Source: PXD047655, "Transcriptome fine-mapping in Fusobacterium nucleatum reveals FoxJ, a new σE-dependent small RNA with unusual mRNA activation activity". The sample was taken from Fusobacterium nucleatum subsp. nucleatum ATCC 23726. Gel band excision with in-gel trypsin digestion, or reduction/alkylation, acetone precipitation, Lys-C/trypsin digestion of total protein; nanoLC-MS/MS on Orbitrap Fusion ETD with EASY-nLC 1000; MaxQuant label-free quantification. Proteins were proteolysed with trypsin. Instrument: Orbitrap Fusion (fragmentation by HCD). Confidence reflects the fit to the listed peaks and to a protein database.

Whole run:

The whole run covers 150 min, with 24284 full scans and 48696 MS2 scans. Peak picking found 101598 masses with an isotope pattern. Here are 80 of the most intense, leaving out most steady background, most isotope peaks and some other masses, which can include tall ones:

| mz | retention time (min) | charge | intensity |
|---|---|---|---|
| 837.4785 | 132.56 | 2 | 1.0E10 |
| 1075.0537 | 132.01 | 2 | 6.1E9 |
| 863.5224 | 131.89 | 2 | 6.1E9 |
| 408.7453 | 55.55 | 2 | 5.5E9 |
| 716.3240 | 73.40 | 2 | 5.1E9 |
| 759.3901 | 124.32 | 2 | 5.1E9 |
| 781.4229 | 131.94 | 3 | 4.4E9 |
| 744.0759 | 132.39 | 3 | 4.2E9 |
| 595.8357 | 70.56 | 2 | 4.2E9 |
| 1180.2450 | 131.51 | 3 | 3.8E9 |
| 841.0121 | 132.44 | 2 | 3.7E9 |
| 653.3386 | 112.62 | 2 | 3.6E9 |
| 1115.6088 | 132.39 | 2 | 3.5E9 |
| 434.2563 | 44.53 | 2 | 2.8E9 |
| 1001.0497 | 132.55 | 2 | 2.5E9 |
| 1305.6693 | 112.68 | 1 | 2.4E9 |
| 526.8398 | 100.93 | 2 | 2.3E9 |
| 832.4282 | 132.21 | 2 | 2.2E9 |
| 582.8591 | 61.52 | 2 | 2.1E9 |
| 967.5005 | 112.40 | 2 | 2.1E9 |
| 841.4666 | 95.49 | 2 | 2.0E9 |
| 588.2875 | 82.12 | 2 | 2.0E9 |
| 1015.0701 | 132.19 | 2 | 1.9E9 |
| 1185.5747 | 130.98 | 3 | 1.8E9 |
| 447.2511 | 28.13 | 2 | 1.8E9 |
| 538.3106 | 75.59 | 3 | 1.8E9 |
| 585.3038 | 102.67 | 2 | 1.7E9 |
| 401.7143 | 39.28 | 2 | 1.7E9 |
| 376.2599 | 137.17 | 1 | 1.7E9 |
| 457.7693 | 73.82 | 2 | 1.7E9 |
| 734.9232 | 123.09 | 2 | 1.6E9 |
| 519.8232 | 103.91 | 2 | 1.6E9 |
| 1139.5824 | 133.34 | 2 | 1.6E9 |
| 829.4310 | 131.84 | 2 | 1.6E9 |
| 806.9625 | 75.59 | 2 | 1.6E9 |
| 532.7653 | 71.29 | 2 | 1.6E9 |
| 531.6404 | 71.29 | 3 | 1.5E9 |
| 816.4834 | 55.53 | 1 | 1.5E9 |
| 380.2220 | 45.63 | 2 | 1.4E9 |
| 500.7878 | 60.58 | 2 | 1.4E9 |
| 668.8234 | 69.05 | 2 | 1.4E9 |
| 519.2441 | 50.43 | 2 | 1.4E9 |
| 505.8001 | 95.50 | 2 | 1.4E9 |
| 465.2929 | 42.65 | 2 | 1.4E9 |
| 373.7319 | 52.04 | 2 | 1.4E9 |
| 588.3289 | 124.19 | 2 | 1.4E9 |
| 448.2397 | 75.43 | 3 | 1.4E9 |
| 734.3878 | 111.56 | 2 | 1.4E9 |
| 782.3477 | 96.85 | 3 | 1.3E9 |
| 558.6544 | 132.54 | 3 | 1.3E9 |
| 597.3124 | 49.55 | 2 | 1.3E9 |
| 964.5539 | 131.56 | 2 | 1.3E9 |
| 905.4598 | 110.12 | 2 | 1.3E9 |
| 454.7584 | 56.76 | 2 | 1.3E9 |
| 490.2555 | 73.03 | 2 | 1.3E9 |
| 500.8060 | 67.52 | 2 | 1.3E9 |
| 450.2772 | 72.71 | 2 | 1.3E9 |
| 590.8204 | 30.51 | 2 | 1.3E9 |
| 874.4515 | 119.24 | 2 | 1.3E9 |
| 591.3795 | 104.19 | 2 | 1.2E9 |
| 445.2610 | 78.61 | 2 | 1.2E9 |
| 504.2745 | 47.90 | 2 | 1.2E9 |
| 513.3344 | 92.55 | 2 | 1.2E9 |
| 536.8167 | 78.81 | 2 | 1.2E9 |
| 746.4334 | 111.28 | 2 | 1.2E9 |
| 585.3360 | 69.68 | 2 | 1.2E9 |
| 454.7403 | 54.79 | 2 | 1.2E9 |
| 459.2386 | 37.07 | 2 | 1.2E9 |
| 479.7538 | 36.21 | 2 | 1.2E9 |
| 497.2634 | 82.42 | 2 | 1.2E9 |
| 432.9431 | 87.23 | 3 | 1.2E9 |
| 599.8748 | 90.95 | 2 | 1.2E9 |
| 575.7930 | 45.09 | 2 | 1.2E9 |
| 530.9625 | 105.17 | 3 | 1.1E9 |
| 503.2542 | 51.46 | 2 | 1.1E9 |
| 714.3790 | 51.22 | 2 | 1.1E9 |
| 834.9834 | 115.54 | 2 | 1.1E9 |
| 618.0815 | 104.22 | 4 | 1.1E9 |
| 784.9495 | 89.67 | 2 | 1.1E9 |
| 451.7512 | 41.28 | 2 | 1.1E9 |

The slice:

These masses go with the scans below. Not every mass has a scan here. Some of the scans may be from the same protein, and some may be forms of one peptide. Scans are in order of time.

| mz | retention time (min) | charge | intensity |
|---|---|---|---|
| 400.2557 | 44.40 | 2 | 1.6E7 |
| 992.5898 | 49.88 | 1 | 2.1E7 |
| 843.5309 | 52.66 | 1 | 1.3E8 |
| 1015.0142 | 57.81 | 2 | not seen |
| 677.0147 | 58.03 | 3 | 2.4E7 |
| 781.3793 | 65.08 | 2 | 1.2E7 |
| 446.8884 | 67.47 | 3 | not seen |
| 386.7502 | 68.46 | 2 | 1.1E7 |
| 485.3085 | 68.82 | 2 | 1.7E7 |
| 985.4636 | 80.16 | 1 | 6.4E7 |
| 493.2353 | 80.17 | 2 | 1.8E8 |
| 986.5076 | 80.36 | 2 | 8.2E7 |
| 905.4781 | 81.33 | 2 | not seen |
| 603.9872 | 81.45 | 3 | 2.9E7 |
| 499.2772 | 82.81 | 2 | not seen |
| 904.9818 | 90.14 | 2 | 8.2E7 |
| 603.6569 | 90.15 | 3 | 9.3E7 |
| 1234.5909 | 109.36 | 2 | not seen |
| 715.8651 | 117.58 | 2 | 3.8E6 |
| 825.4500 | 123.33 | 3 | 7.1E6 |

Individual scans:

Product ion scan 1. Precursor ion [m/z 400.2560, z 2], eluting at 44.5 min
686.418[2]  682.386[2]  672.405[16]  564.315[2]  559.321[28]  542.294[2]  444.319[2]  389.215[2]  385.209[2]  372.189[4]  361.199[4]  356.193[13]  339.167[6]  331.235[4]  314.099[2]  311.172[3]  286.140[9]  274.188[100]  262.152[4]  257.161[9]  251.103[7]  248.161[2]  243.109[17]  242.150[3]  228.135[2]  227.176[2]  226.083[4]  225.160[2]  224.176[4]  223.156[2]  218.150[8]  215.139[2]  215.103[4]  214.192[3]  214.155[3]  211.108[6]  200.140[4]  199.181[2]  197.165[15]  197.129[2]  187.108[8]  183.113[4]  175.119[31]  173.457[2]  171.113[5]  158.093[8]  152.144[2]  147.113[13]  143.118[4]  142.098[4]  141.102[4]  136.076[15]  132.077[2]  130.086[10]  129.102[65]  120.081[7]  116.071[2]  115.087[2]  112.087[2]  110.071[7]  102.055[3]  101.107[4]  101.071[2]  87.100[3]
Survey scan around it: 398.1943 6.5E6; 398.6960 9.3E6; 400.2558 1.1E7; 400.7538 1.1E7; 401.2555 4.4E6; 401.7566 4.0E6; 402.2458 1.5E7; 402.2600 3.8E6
Top hit: INQLIAK (prob. 0.90)
From: Bifunctional adenosylcobalamin biosynthesis protein CobU (HMPREF0397_1589, D5REF4)
Peak annotations: 147.113 y1, 218.150 y2, 331.235 y3, 444.319 y4, 686.418 y6, 228.135 b2, 356.193 b3, 129.102 y1-18, 130.086 y1-17, 211.108 b2-17, 339.167 b3-17, 200.140 a2, 101.071 imm Q, 101.107 imm K

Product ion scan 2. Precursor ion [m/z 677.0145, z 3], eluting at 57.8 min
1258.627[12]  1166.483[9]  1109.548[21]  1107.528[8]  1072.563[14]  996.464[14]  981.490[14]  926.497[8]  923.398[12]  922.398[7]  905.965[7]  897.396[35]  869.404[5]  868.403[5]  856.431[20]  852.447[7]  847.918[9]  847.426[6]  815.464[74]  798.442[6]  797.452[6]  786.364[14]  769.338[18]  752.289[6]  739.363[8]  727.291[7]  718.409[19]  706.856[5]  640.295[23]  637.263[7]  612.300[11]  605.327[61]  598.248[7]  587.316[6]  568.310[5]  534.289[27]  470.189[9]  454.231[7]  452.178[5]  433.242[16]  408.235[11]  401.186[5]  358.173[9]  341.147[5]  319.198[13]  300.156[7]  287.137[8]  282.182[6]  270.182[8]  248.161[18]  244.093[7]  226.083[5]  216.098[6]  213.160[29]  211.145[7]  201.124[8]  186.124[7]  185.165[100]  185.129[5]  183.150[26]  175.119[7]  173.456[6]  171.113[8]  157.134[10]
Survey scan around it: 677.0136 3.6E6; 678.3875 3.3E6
Top hit: IVGIEAM(+57.02)GEEQPIATNATK (prob. 0.25); alternatively (+57.02)-IVGIEAMGEEQPIATNATK (prob. 0.20); alternatively IVGIE(+57.02)AMGEEQPIATNATK (prob. 0.10); alternatively IVGIEAMGE(+57.02)EQPIATNATK (prob. 0.05); alternatively anything else (prob. 0.40)
From: Outer membrane protein (FN0253, Q8RGN8), if the peptide is right
Peak annotations under the best match: 248.161 y2, 319.198 y3, 433.242 y4, 534.289 y5, 605.327 y6, 718.409 y7, 815.464 y8, 408.235 y8^2, 1072.563 y10, 1258.627 y12, 213.160 b2, 270.182 b3, 587.316 y6-18, 797.452 y8-18, 798.442 y8-17, 926.497 y9-17, 185.165 a2, 157.134 int. IA-28, 171.113 int. GI, 183.150 int. PI-28, 185.129 int. IA, 211.145 int. PI, 216.098 int. TN, 282.182 int. PIA, 287.137 int. ATN, 300.156 int. GIE, 358.173 int. ATNA, 568.310 int. PIATNA

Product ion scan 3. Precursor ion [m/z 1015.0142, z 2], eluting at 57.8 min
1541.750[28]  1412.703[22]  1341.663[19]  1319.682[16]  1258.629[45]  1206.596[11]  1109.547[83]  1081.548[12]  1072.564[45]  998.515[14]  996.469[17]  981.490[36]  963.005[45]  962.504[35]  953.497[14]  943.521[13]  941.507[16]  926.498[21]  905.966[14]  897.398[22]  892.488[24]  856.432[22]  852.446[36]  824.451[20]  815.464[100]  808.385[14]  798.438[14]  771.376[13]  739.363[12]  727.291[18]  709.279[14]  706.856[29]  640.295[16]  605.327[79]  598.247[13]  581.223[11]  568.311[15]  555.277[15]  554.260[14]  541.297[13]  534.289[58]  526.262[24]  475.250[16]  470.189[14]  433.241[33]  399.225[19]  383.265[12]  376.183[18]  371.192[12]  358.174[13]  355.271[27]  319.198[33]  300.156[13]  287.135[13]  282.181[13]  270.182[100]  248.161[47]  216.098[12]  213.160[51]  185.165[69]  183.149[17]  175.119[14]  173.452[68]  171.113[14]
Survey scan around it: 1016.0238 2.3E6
Top hit: IVGIEAM(+57.02)GEEQPIATNATK (prob. 0.70); alternatively anything else (prob. 0.30)
From: Outer membrane protein (FN0253, Q8RGN8), if the peptide is right
Peak annotations: 248.161 y2, 319.198 y3, 433.241 y4, 534.289 y5, 605.327 y6, 815.464 y8, 943.521 y9, 1072.564 y10, 1258.629 y12, 213.160 b2, 270.182 b3, 383.265 b4, 798.438 y8-17, 926.498 y9-17, 185.165 a2, 355.271 a4, 171.113 int. GI, 216.098 int. TN, 282.181 int. PIA, 287.135 int. ATN, 300.156 int. GIE, 358.174 int. ATNA, 371.192 int. GIEA, 399.225 int. VGIE, 568.311 int. PIATNA

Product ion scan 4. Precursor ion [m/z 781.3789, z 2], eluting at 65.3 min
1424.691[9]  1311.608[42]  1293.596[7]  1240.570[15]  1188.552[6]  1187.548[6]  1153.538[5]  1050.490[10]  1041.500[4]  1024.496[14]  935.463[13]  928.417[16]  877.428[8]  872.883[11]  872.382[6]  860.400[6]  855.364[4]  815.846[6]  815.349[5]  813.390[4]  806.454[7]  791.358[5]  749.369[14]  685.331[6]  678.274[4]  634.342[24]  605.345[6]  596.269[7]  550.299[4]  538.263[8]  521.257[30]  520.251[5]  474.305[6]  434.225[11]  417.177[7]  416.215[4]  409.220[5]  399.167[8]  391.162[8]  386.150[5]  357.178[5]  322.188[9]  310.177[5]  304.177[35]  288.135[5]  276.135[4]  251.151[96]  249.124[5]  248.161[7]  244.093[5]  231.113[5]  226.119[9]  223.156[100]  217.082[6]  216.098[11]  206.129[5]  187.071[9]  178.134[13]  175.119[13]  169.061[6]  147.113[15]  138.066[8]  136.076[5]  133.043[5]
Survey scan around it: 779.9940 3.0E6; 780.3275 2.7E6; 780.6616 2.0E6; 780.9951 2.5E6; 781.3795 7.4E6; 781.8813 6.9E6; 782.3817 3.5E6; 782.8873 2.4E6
Top hit: HLASEFQDLSEGTK (prob. 0.99)
From: AspT/YidE/YbjL antiporter duplication domain protein (HMPREF0397_0490, D5RBA5)
Peak annotations: 147.113 y1, 248.161 y2, 434.225 y4, 521.257 y5, 634.342 y6, 749.369 y7, 877.428 y8, 1024.496 y9, 1153.538 y10, 1240.570 y11, 1311.608 y12, 1424.691 y13, 251.151 b2, 322.188 b3, 409.220 b4, 538.263 b5, 685.331 b6, 813.390 b7, 928.417 b8, 1041.500 b9, 416.215 y4-18, 860.400 y8-17, 1293.596 y12-18, 304.177 b3-18, 520.251 b5-18, 223.156 a2, 216.098 int. QD-28, 217.082 int. SE, 244.093 int. QD, 276.135 int. FQ, 357.178 int. QDL, 391.162 int. FQD
Further peaks fit a co-eluting peptide: EGFTC(+57.02)PQC(+57.02)GNHDSNEMSVIR, charge 3, m/z 779.99; its peaks: 175.119 y1, 187.071 b2, 474.305 y4, 605.345 y5, 935.463 y8, 1050.490 y9, 1187.548 y10

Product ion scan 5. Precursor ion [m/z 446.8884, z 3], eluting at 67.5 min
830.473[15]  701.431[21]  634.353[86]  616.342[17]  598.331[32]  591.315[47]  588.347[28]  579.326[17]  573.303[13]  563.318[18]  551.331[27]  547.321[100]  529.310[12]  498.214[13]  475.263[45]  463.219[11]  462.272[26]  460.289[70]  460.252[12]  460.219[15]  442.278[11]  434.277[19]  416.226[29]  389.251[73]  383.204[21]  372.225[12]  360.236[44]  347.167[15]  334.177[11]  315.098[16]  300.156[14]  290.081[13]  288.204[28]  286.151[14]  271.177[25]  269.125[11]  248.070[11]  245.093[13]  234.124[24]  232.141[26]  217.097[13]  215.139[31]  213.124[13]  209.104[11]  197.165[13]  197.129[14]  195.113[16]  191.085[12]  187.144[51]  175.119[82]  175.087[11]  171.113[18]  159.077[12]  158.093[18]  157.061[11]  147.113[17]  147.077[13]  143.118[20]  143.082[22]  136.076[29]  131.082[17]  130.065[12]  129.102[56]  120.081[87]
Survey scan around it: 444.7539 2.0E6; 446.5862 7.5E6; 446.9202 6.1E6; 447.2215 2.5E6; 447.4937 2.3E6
Top hit: NFSC(+57.02)ELLDGRK (prob. 0.99)
From: CRISPR-associated endoribonuclease Cas6 (cas6, D5RD31)
Peak annotations: 147.113 y1, 360.236 y3, 475.263 y4, 588.347 y5, 701.431 y6, 830.473 y7, 129.102 y1-18, 245.093 b2-17, 234.124 a2, 120.081 imm F
Further peaks fit a co-eluting peptide: KYGIELSSATIR, charge 3, m/z 446.59; its peaks: 175.119 y1, 288.204 y2, 389.251 y3, 460.289 y4, 462.272 b4, 547.321 y5, 591.315 b5, 634.353 y6

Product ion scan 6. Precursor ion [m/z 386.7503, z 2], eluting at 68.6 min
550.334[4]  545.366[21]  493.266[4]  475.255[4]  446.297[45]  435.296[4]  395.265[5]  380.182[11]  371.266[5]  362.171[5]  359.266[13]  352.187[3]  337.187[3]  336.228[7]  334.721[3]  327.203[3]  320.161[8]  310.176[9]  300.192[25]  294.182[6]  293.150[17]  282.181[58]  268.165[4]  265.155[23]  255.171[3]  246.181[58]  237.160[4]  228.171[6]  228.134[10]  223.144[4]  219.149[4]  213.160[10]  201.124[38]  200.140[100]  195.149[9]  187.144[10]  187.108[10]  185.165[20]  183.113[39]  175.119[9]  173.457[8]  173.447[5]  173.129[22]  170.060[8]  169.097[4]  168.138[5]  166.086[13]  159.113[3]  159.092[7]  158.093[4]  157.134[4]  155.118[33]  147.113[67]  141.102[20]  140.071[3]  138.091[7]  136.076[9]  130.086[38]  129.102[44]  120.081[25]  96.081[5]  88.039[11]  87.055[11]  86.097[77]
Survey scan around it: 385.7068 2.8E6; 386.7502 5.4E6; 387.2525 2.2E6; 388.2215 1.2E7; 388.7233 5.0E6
Top hit: NLVSLVK (prob. 0.99)
From: Bifunctional adenosylcobalamin biosynthesis protein CobU (HMPREF0397_1589, D5REF4)
Peak annotations: 147.113 y1, 246.181 y2, 359.266 y3, 446.297 y4, 545.366 y5, 228.134 b2, 327.203 b3, 129.102 y1-18, 130.086 y1-17, 228.171 y2-18, 310.176 b3-17, 87.055 a1, 200.140 a2, 159.113 int. VS-28, 169.097 int. VS-18, 173.129 int. SL-28, 183.113 int. SL-18, 185.165 int. LV-28, 187.108 int. VS, 201.124 int. SL, 213.160 int. LV, 282.181 int. LVS-18, 300.192 int. LVS, 86.097 imm L/I

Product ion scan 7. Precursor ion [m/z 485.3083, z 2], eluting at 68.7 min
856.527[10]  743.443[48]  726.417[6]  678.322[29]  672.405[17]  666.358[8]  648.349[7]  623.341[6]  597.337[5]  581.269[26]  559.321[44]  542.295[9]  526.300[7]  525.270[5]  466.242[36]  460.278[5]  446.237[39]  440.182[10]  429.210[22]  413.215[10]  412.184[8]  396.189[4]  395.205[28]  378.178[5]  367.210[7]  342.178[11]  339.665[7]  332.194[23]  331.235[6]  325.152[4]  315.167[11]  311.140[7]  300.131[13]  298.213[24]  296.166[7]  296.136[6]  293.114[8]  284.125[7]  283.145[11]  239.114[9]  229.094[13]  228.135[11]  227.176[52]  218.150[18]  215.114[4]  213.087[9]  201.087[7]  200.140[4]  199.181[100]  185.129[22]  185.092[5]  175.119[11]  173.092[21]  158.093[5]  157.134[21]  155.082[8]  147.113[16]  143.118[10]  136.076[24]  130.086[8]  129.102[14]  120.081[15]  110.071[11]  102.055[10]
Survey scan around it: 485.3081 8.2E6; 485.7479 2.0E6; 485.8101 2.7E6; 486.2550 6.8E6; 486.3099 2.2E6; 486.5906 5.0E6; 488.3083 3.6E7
Top hit: ILAIINNAK (prob. 0.99)
From: AspT/YidE/YbjL antiporter duplication domain protein (HMPREF0397_0490, D5RBA5)
Peak annotations: 147.113 y1, 218.150 y2, 332.194 y3, 446.237 y4, 559.321 y5, 672.405 y6, 743.443 y7, 856.527 y8, 227.176 b2, 298.213 b3, 129.102 y1-18, 130.086 y1-17, 200.140 y2-18, 315.167 y3-17, 429.210 y4-17, 542.295 y5-17, 726.417 y7-17, 199.181 a2, 157.134 int. LA-28, 185.129 int. LA, 228.135 int. IN, 229.094 int. NN, 300.131 int. NNA, 342.178 int. INN, 413.215 int. INNA

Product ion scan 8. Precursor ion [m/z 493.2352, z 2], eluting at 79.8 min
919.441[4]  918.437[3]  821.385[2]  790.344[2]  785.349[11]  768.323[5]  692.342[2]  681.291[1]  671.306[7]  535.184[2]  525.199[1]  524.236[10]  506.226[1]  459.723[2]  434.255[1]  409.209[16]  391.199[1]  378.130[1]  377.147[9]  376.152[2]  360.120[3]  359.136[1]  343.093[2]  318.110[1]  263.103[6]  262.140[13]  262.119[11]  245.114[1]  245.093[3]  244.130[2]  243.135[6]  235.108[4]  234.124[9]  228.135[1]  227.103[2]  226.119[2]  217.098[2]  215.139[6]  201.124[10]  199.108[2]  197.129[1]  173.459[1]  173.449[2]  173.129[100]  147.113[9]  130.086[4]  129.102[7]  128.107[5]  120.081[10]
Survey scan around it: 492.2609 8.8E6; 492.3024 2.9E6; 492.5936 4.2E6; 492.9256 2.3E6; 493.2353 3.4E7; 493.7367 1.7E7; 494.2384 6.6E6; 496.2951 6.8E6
Top hit: SLNFDFDK (prob. 0.99)
From: Outer membrane protein (FN0253, Q8RGN8)
Peak annotations: 147.113 y1, 262.140 y2, 409.209 y3, 524.236 y4, 671.306 y5, 785.349 y6, 201.124 b2, 129.102 y1-18, 130.086 y1-17, 244.130 y2-18, 245.114 y2-17, 391.199 y3-18, 506.226 y4-18, 768.323 y6-17, 173.129 a2, 228.135 int. LN, 234.124 int. NF-28, 235.108 int. FD-28, 262.119 int. NF, 263.103 int. FD, 377.147 int. NFD, 378.130 int. DFD, 525.199 int. FDFD, 120.081 imm F
Further peaks fit a co-eluting peptide: SILEIPEEEMRK, charge 3, m/z 491.93; its peaks: 434.255 y3, 692.342 y5, 821.385 y6, 918.437 y7

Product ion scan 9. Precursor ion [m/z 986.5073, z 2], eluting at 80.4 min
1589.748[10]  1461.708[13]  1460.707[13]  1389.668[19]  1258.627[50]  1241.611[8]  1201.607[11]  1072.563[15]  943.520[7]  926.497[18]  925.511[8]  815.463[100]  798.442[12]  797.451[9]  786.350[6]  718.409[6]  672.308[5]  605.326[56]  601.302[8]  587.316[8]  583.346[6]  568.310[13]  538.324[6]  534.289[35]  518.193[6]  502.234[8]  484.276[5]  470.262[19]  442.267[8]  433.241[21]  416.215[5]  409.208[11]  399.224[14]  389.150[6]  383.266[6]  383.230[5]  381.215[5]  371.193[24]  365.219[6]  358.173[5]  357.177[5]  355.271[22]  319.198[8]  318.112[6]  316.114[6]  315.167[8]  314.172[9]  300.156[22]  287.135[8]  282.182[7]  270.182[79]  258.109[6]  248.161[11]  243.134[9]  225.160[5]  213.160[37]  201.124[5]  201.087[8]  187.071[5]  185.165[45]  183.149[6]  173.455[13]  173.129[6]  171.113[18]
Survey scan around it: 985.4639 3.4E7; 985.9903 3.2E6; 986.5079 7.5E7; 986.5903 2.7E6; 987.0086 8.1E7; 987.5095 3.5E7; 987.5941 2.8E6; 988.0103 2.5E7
Top hit: IVGIEAMGEEQPIATNATK (prob. 0.99)
From: Outer membrane protein (FN0253, Q8RGN8)
Peak annotations: 248.161 y2, 319.198 y3, 433.241 y4, 534.289 y5, 605.326 y6, 718.409 y7, 815.463 y8, 943.520 y9, 1072.563 y10, 1201.607 y11, 601.302 y11^2, 1258.627 y12, 1389.668 y13, 1460.707 y14, 1589.748 y15, 213.160 b2, 270.182 b3, 383.266 b4, 583.346 b6, 416.215 y4-17, 587.316 y6-18, 797.451 y8-18, 798.442 y8-17, 925.511 y9-18, 926.497 y9-17, 1241.611 y12-17, 185.165 a2, 355.271 a4, 171.113 int. GI, 187.071 int. GE, 201.087 int. EA, 243.134 int. IE, 258.109 int. EQ, 282.182 int. PIA, 287.135 int. ATN, 300.156 int. GIE, 314.172 int. IEA, 316.114 int. GEE, 318.112 int. MGE, 358.173 int. ATNA, 371.193 int. GIEA, 383.230 int. PIAT, 389.150 int. EAMG, 399.224 int. VGIE, 568.310 int. PIATNA, 1461.708 y14 M+1

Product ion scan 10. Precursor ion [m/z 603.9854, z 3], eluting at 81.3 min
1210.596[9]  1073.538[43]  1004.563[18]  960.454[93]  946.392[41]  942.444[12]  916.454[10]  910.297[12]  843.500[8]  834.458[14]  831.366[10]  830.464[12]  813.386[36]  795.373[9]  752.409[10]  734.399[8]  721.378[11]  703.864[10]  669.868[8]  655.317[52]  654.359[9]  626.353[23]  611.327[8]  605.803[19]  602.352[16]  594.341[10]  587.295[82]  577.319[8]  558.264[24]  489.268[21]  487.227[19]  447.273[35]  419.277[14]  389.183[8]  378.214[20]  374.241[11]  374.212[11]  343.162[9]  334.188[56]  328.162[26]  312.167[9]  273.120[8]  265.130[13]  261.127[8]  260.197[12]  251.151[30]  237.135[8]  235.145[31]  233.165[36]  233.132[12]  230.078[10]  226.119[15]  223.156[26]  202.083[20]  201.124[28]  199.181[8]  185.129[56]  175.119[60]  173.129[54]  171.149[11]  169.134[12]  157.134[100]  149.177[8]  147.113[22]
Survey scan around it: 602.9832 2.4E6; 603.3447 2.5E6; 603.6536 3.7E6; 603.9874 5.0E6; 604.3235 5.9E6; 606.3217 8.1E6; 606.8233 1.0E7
Top hit: SNVKPQYYDLLN(+0.98)NIK (prob. 0.85); alternatively SNVKPQYYDLLNN(+0.98)IK (prob. 0.05)
From: Outer membrane protein (FN0253, Q8RGN8)
Peak annotations under the best match: 147.113 y1, 260.197 y2, 374.241 y3, 489.268 y4, 602.352 y5, 830.464 y7, 202.083 b2, 654.359 b6

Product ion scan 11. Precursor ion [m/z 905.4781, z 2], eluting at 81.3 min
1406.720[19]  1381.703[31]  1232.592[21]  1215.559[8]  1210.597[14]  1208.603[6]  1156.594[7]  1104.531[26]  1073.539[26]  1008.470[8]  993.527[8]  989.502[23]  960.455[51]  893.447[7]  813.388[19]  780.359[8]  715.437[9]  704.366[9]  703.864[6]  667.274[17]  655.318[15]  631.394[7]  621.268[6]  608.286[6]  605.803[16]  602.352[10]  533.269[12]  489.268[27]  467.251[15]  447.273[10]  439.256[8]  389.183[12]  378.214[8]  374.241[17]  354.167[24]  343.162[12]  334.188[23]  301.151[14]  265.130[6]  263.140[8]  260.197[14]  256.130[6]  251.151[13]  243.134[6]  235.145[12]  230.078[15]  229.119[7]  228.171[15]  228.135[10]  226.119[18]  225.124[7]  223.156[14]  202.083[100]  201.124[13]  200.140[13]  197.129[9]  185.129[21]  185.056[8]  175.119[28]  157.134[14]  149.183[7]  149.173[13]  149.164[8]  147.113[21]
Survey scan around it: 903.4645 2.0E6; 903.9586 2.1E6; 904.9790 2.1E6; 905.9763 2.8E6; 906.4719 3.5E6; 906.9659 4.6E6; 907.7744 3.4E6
Same neutral mass as scan 10, at another charge and at about the same time. The peaks in common include that scan's b2, y1, y2, y3, y4 and y5.
Top hit: SNVKPQYYDLLN(+0.98)NIK (prob. 0.95); alternatively SNVKPQYYDLLNN(+0.98)IK (prob. 0.05)
From: Outer membrane protein (FN0253, Q8RGN8)
Peak annotations under the best match: 147.113 y1, 260.197 y2, 374.241 y3, 489.268 y4, 602.352 y5, 715.437 y6, 993.527 y8, 1156.594 y9, 1381.703 y11, 202.083 b2, 301.151 b3, 1208.603 b10, 185.056 b2-17, 343.162 int. LN(+0.98)N, 389.183 int. PQY, 667.274 int. PQYYD, 780.359 int. PQYYDL

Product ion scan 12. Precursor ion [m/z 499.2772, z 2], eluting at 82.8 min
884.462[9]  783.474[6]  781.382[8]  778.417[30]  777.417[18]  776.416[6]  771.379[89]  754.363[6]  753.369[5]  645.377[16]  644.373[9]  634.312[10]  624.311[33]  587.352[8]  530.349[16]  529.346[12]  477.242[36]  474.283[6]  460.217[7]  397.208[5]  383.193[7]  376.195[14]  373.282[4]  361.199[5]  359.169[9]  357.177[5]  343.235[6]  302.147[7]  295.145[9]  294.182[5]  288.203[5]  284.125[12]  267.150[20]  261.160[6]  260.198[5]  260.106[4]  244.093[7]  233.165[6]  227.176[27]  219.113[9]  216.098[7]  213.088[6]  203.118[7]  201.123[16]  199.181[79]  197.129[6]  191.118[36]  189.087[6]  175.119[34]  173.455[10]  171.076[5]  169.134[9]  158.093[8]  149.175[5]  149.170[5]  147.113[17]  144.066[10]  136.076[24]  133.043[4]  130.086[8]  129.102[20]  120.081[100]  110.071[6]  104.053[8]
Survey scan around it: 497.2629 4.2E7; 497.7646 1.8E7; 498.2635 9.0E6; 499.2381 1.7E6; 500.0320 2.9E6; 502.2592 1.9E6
Top hit: IIFFTGGSR (prob. 0.99)
From: Bifunctional adenosylcobalamin biosynthesis protein CobU (HMPREF0397_1589, D5REF4)
Peak annotations: 175.119 y1, 376.195 y4, 477.242 y5, 624.311 y6, 771.379 y7, 884.462 y8, 227.176 b2, 158.093 y1-17, 302.147 y3-17, 359.169 y4-17, 460.217 y5-17, 753.369 y7-18, 199.181 a2, 216.098 int. TGG, 233.165 int. IF-28, 261.160 int. IF, 267.150 int. FF-28, 295.145 int. FF, 120.081 imm F

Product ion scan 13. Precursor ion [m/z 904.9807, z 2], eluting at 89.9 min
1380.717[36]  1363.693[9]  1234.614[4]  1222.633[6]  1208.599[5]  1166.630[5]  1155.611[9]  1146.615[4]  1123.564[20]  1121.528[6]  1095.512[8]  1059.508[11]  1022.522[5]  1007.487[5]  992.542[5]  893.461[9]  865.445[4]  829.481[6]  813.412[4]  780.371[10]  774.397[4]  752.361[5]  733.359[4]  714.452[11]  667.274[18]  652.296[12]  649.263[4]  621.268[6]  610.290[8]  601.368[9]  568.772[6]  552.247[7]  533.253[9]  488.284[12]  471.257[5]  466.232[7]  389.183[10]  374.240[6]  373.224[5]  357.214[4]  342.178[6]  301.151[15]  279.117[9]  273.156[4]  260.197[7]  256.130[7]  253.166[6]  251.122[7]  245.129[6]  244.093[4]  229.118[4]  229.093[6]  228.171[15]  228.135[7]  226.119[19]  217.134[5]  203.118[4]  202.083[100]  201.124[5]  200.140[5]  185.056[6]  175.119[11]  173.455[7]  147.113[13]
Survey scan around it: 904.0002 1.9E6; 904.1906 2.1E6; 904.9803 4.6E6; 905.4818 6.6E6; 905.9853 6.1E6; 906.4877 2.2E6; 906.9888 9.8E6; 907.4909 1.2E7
Relative to scan 10, the neutral mass is about 0.99 Da lighter. Recurring here: scan 10's b2, y1, y2 and y3. Moved by the same mass: that scan's y4 to 488.284, y5 to 601.368, y7 to 829.481.
Top hit: SNVKPQYYDLLNNIK (prob. 0.99)
From: Outer membrane protein (FN0253, Q8RGN8)
Peak annotations: 147.113 y1, 260.197 y2, 374.240 y3, 488.284 y4, 601.368 y5, 714.452 y6, 829.481 y7, 992.542 y8, 1155.611 y9, 1380.717 y11, 202.083 b2, 301.151 b3, 1095.512 b9, 1208.599 b10, 357.214 y3-17, 471.257 y4-17, 1363.693 y11-17, 185.056 b2-17, 273.156 a3, 200.140 int. LN-28, 201.124 int. DL-28, 226.119 int. PQ, 228.135 int. LN, 228.171 int. VK, 229.093 int. NN, 229.118 int. DL, 342.178 int. LNN, 389.183 int. PQY, 552.247 int. PQYY, 667.274 int. PQYYD

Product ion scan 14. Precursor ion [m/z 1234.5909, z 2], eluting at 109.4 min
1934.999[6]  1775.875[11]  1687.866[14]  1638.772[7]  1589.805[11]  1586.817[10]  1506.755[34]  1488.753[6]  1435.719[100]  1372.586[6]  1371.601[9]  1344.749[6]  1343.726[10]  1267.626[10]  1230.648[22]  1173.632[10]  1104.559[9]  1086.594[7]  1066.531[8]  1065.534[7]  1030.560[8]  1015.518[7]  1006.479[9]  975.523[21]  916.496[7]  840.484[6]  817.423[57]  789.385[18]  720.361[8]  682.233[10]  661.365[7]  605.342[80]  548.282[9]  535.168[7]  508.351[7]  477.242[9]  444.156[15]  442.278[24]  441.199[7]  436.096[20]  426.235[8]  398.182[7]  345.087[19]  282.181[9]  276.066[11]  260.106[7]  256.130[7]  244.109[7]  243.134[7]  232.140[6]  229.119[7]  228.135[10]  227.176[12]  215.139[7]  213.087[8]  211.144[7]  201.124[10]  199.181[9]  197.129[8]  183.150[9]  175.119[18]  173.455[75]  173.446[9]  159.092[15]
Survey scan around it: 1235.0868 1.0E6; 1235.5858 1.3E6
Top hit: C(+57.02)DC(+57.02)VFVTNEIGSGLVPDYPLGR (prob. 0.90)
From: Bifunctional adenosylcobalamin biosynthesis protein CobU (HMPREF0397_1589, D5REF4)
Peak annotations: 175.119 y1, 232.140 y2, 442.278 y4, 605.342 y5, 720.361 y6, 817.423 y7, 916.496 y8, 1086.594 y10, 1173.632 y11, 1230.648 y12, 1343.726 y13, 1586.817 y15, 1687.866 y16, 276.066 b2, 436.096 b3, 535.168 b4, 682.233 b5
Further peaks fit a co-eluting peptide: WGATTLWM(+15.99)APAYEGTGVIAGSASR, charge 2, m/z 1235.10; its peaks: 244.109 b2, 477.242 y5, 548.282 y6, 661.365 y7, 975.523 y11, 1104.559 y12, 1267.626 y13, 1435.719 y15, 1506.755 y16

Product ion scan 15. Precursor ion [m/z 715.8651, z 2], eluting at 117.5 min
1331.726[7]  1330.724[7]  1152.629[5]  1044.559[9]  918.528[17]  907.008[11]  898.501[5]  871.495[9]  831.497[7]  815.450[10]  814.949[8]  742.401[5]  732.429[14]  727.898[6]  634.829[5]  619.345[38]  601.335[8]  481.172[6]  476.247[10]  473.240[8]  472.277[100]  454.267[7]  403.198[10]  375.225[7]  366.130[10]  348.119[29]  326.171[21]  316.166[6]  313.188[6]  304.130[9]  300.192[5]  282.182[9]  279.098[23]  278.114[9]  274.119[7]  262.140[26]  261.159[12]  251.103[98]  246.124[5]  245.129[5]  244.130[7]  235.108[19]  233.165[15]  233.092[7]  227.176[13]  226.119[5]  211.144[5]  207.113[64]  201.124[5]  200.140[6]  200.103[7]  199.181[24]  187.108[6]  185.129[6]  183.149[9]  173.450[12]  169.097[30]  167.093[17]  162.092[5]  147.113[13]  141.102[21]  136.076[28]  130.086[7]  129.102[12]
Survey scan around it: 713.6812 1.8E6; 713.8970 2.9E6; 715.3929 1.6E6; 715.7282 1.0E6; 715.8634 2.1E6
Top hit: DYSFSVIFPLDK (prob. 0.99)
From: CRISPR-associated endoribonuclease Cas6 (cas6, D5RD31)
Peak annotations: 147.113 y1, 262.140 y2, 375.225 y3, 472.277 y4, 619.345 y5, 732.429 y6, 831.497 y7, 918.528 y8, 1152.629 y10, 279.098 b2, 366.130 b3, 129.102 y1-18, 130.086 y1-17, 244.130 y2-18, 454.267 y4-18, 601.335 y5-18, 348.119 b3-18, 251.103 a2, 169.097 int. SV-18, 183.149 int. PL-28, 187.108 int. SV, 207.113 int. SF-28, 211.144 int. PL, 233.165 int. IF-28, 235.108 int. SF, 245.129 int. FP, 261.159 int. IF, 282.182 int. SVI-18, 300.192 int. SVI, 326.171 int. PLD, 473.240 int. FPLD, 136.076 imm Y

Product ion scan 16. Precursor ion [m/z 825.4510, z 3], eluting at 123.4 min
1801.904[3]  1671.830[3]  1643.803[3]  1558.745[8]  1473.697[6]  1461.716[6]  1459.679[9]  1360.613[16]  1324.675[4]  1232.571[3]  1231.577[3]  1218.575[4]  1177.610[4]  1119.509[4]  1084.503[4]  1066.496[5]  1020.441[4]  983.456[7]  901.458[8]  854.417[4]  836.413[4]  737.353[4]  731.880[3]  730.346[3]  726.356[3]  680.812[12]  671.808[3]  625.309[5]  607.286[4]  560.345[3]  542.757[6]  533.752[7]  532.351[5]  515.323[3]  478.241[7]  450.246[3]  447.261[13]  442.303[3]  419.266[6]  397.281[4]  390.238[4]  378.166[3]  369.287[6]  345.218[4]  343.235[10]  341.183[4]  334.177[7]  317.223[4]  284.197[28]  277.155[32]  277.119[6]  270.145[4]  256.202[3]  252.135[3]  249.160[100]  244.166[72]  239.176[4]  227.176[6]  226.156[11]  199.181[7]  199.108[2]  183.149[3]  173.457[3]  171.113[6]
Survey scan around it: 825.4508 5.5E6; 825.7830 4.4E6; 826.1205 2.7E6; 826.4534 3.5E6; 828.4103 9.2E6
Top hit: YILGILPTAAHFTQETFEVVPK (prob. 0.99)
From: ABC transporter, ATP-binding protein (nikD3, D5RB33)
Peak annotations: 244.166 y2, 343.235 y3, 442.303 y4, 1177.610 y10, 1324.675 y11, 1801.904 y16, 901.458 y16^2, 277.155 b2, 390.238 b3, 447.261 b4, 560.345 b5, 226.156 y2-18, 249.160 a2, 419.266 a4, 532.351 a5, 171.113 int. LG, 199.108 int. PT, 199.181 int. IL-28, 227.176 int. IL, 252.135 int. PTA-18, 270.145 int. PTA, 277.119 int. FE, 284.197 int. ILG, 341.183 int. PTAA, 378.166 int. ETF, 397.281 int. ILGI, 478.241 int. PTAAH, 625.309 int. PTAAHF

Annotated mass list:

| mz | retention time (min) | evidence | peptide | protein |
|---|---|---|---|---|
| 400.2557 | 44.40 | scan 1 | INQLIAK | Bifunctional adenosylcobalamin biosynthesis protein CobU (D5REF4) |
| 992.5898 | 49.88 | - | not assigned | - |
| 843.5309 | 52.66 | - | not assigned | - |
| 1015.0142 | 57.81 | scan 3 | IVGIEAM(+57.02)GEEQPIATNATK (uncertain) | Outer membrane protein (Q8RGN8), if the peptide is right |
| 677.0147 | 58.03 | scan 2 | IVGIEAM(+57.02)GEEQPIATNATK (only a guess) | Outer membrane protein (Q8RGN8), if the peptide is right |
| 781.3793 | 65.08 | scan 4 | HLASEFQDLSEGTK | AspT/YidE/YbjL antiporter duplication domain protein (D5RBA5) |
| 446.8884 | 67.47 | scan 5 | NFSC(+57.02)ELLDGRK | cas6 |
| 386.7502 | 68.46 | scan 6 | NLVSLVK | Bifunctional adenosylcobalamin biosynthesis protein CobU (D5REF4) |
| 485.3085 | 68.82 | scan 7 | ILAIINNAK | AspT/YidE/YbjL antiporter duplication domain protein (D5RBA5) |
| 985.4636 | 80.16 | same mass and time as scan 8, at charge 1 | SLNFDFDK | Outer membrane protein (Q8RGN8) |
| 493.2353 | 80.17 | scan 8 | SLNFDFDK | Outer membrane protein (Q8RGN8) |
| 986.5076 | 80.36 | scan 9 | IVGIEAMGEEQPIATNATK | Outer membrane protein (Q8RGN8) |
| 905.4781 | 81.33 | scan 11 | SNVKPQYYDLLN(+0.98)NIK (site uncertain) | Outer membrane protein (Q8RGN8) |
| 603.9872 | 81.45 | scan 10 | SNVKPQYYDLLN(+0.98)NIK (site uncertain) | Outer membrane protein (Q8RGN8) |
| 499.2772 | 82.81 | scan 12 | IIFFTGGSR | Bifunctional adenosylcobalamin biosynthesis protein CobU (D5REF4) |
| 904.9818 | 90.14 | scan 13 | SNVKPQYYDLLNNIK | Outer membrane protein (Q8RGN8) |
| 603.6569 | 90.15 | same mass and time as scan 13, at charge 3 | SNVKPQYYDLLNNIK | Outer membrane protein (Q8RGN8) |
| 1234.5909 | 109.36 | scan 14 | C(+57.02)DC(+57.02)VFVTNEIGSGLVPDYPLGR | Bifunctional adenosylcobalamin biosynthesis protein CobU (D5REF4) |
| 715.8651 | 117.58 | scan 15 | DYSFSVIFPLDK | cas6 |
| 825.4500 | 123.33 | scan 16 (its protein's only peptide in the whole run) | YILGILPTAAHFTQETFEVVPK | nikD3 (rests on one peptide) |

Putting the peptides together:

- Scans 1, 6, 12 and 14: 4 peptides of Bifunctional adenosylcobalamin biosynthesis protein CobU (HMPREF0397_1589, D5REF4). These scans cover residues 4-12, 67-73, 134-155 and 164-170 of its 187 residues.
- Scans 4 and 7: 2 peptides of AspT/YidE/YbjL antiporter duplication domain protein (HMPREF0397_0490, D5RBA5). These scans cover residues 170-183 and 186-194 of its 472 residues.
- Scans 5 and 15: 2 peptides of CRISPR-associated endoribonuclease Cas6 (cas6, D5RD31). These scans cover residues 50-61 and 184-194 of its 250 residues.
- Scans 8, 9, 10, 11 and 13: 3 peptides of Outer membrane protein (FN0253, Q8RGN8). These scans cover residues 35-57 and 107-125 of its 157 residues. Scans 2 and 3 may belong here too.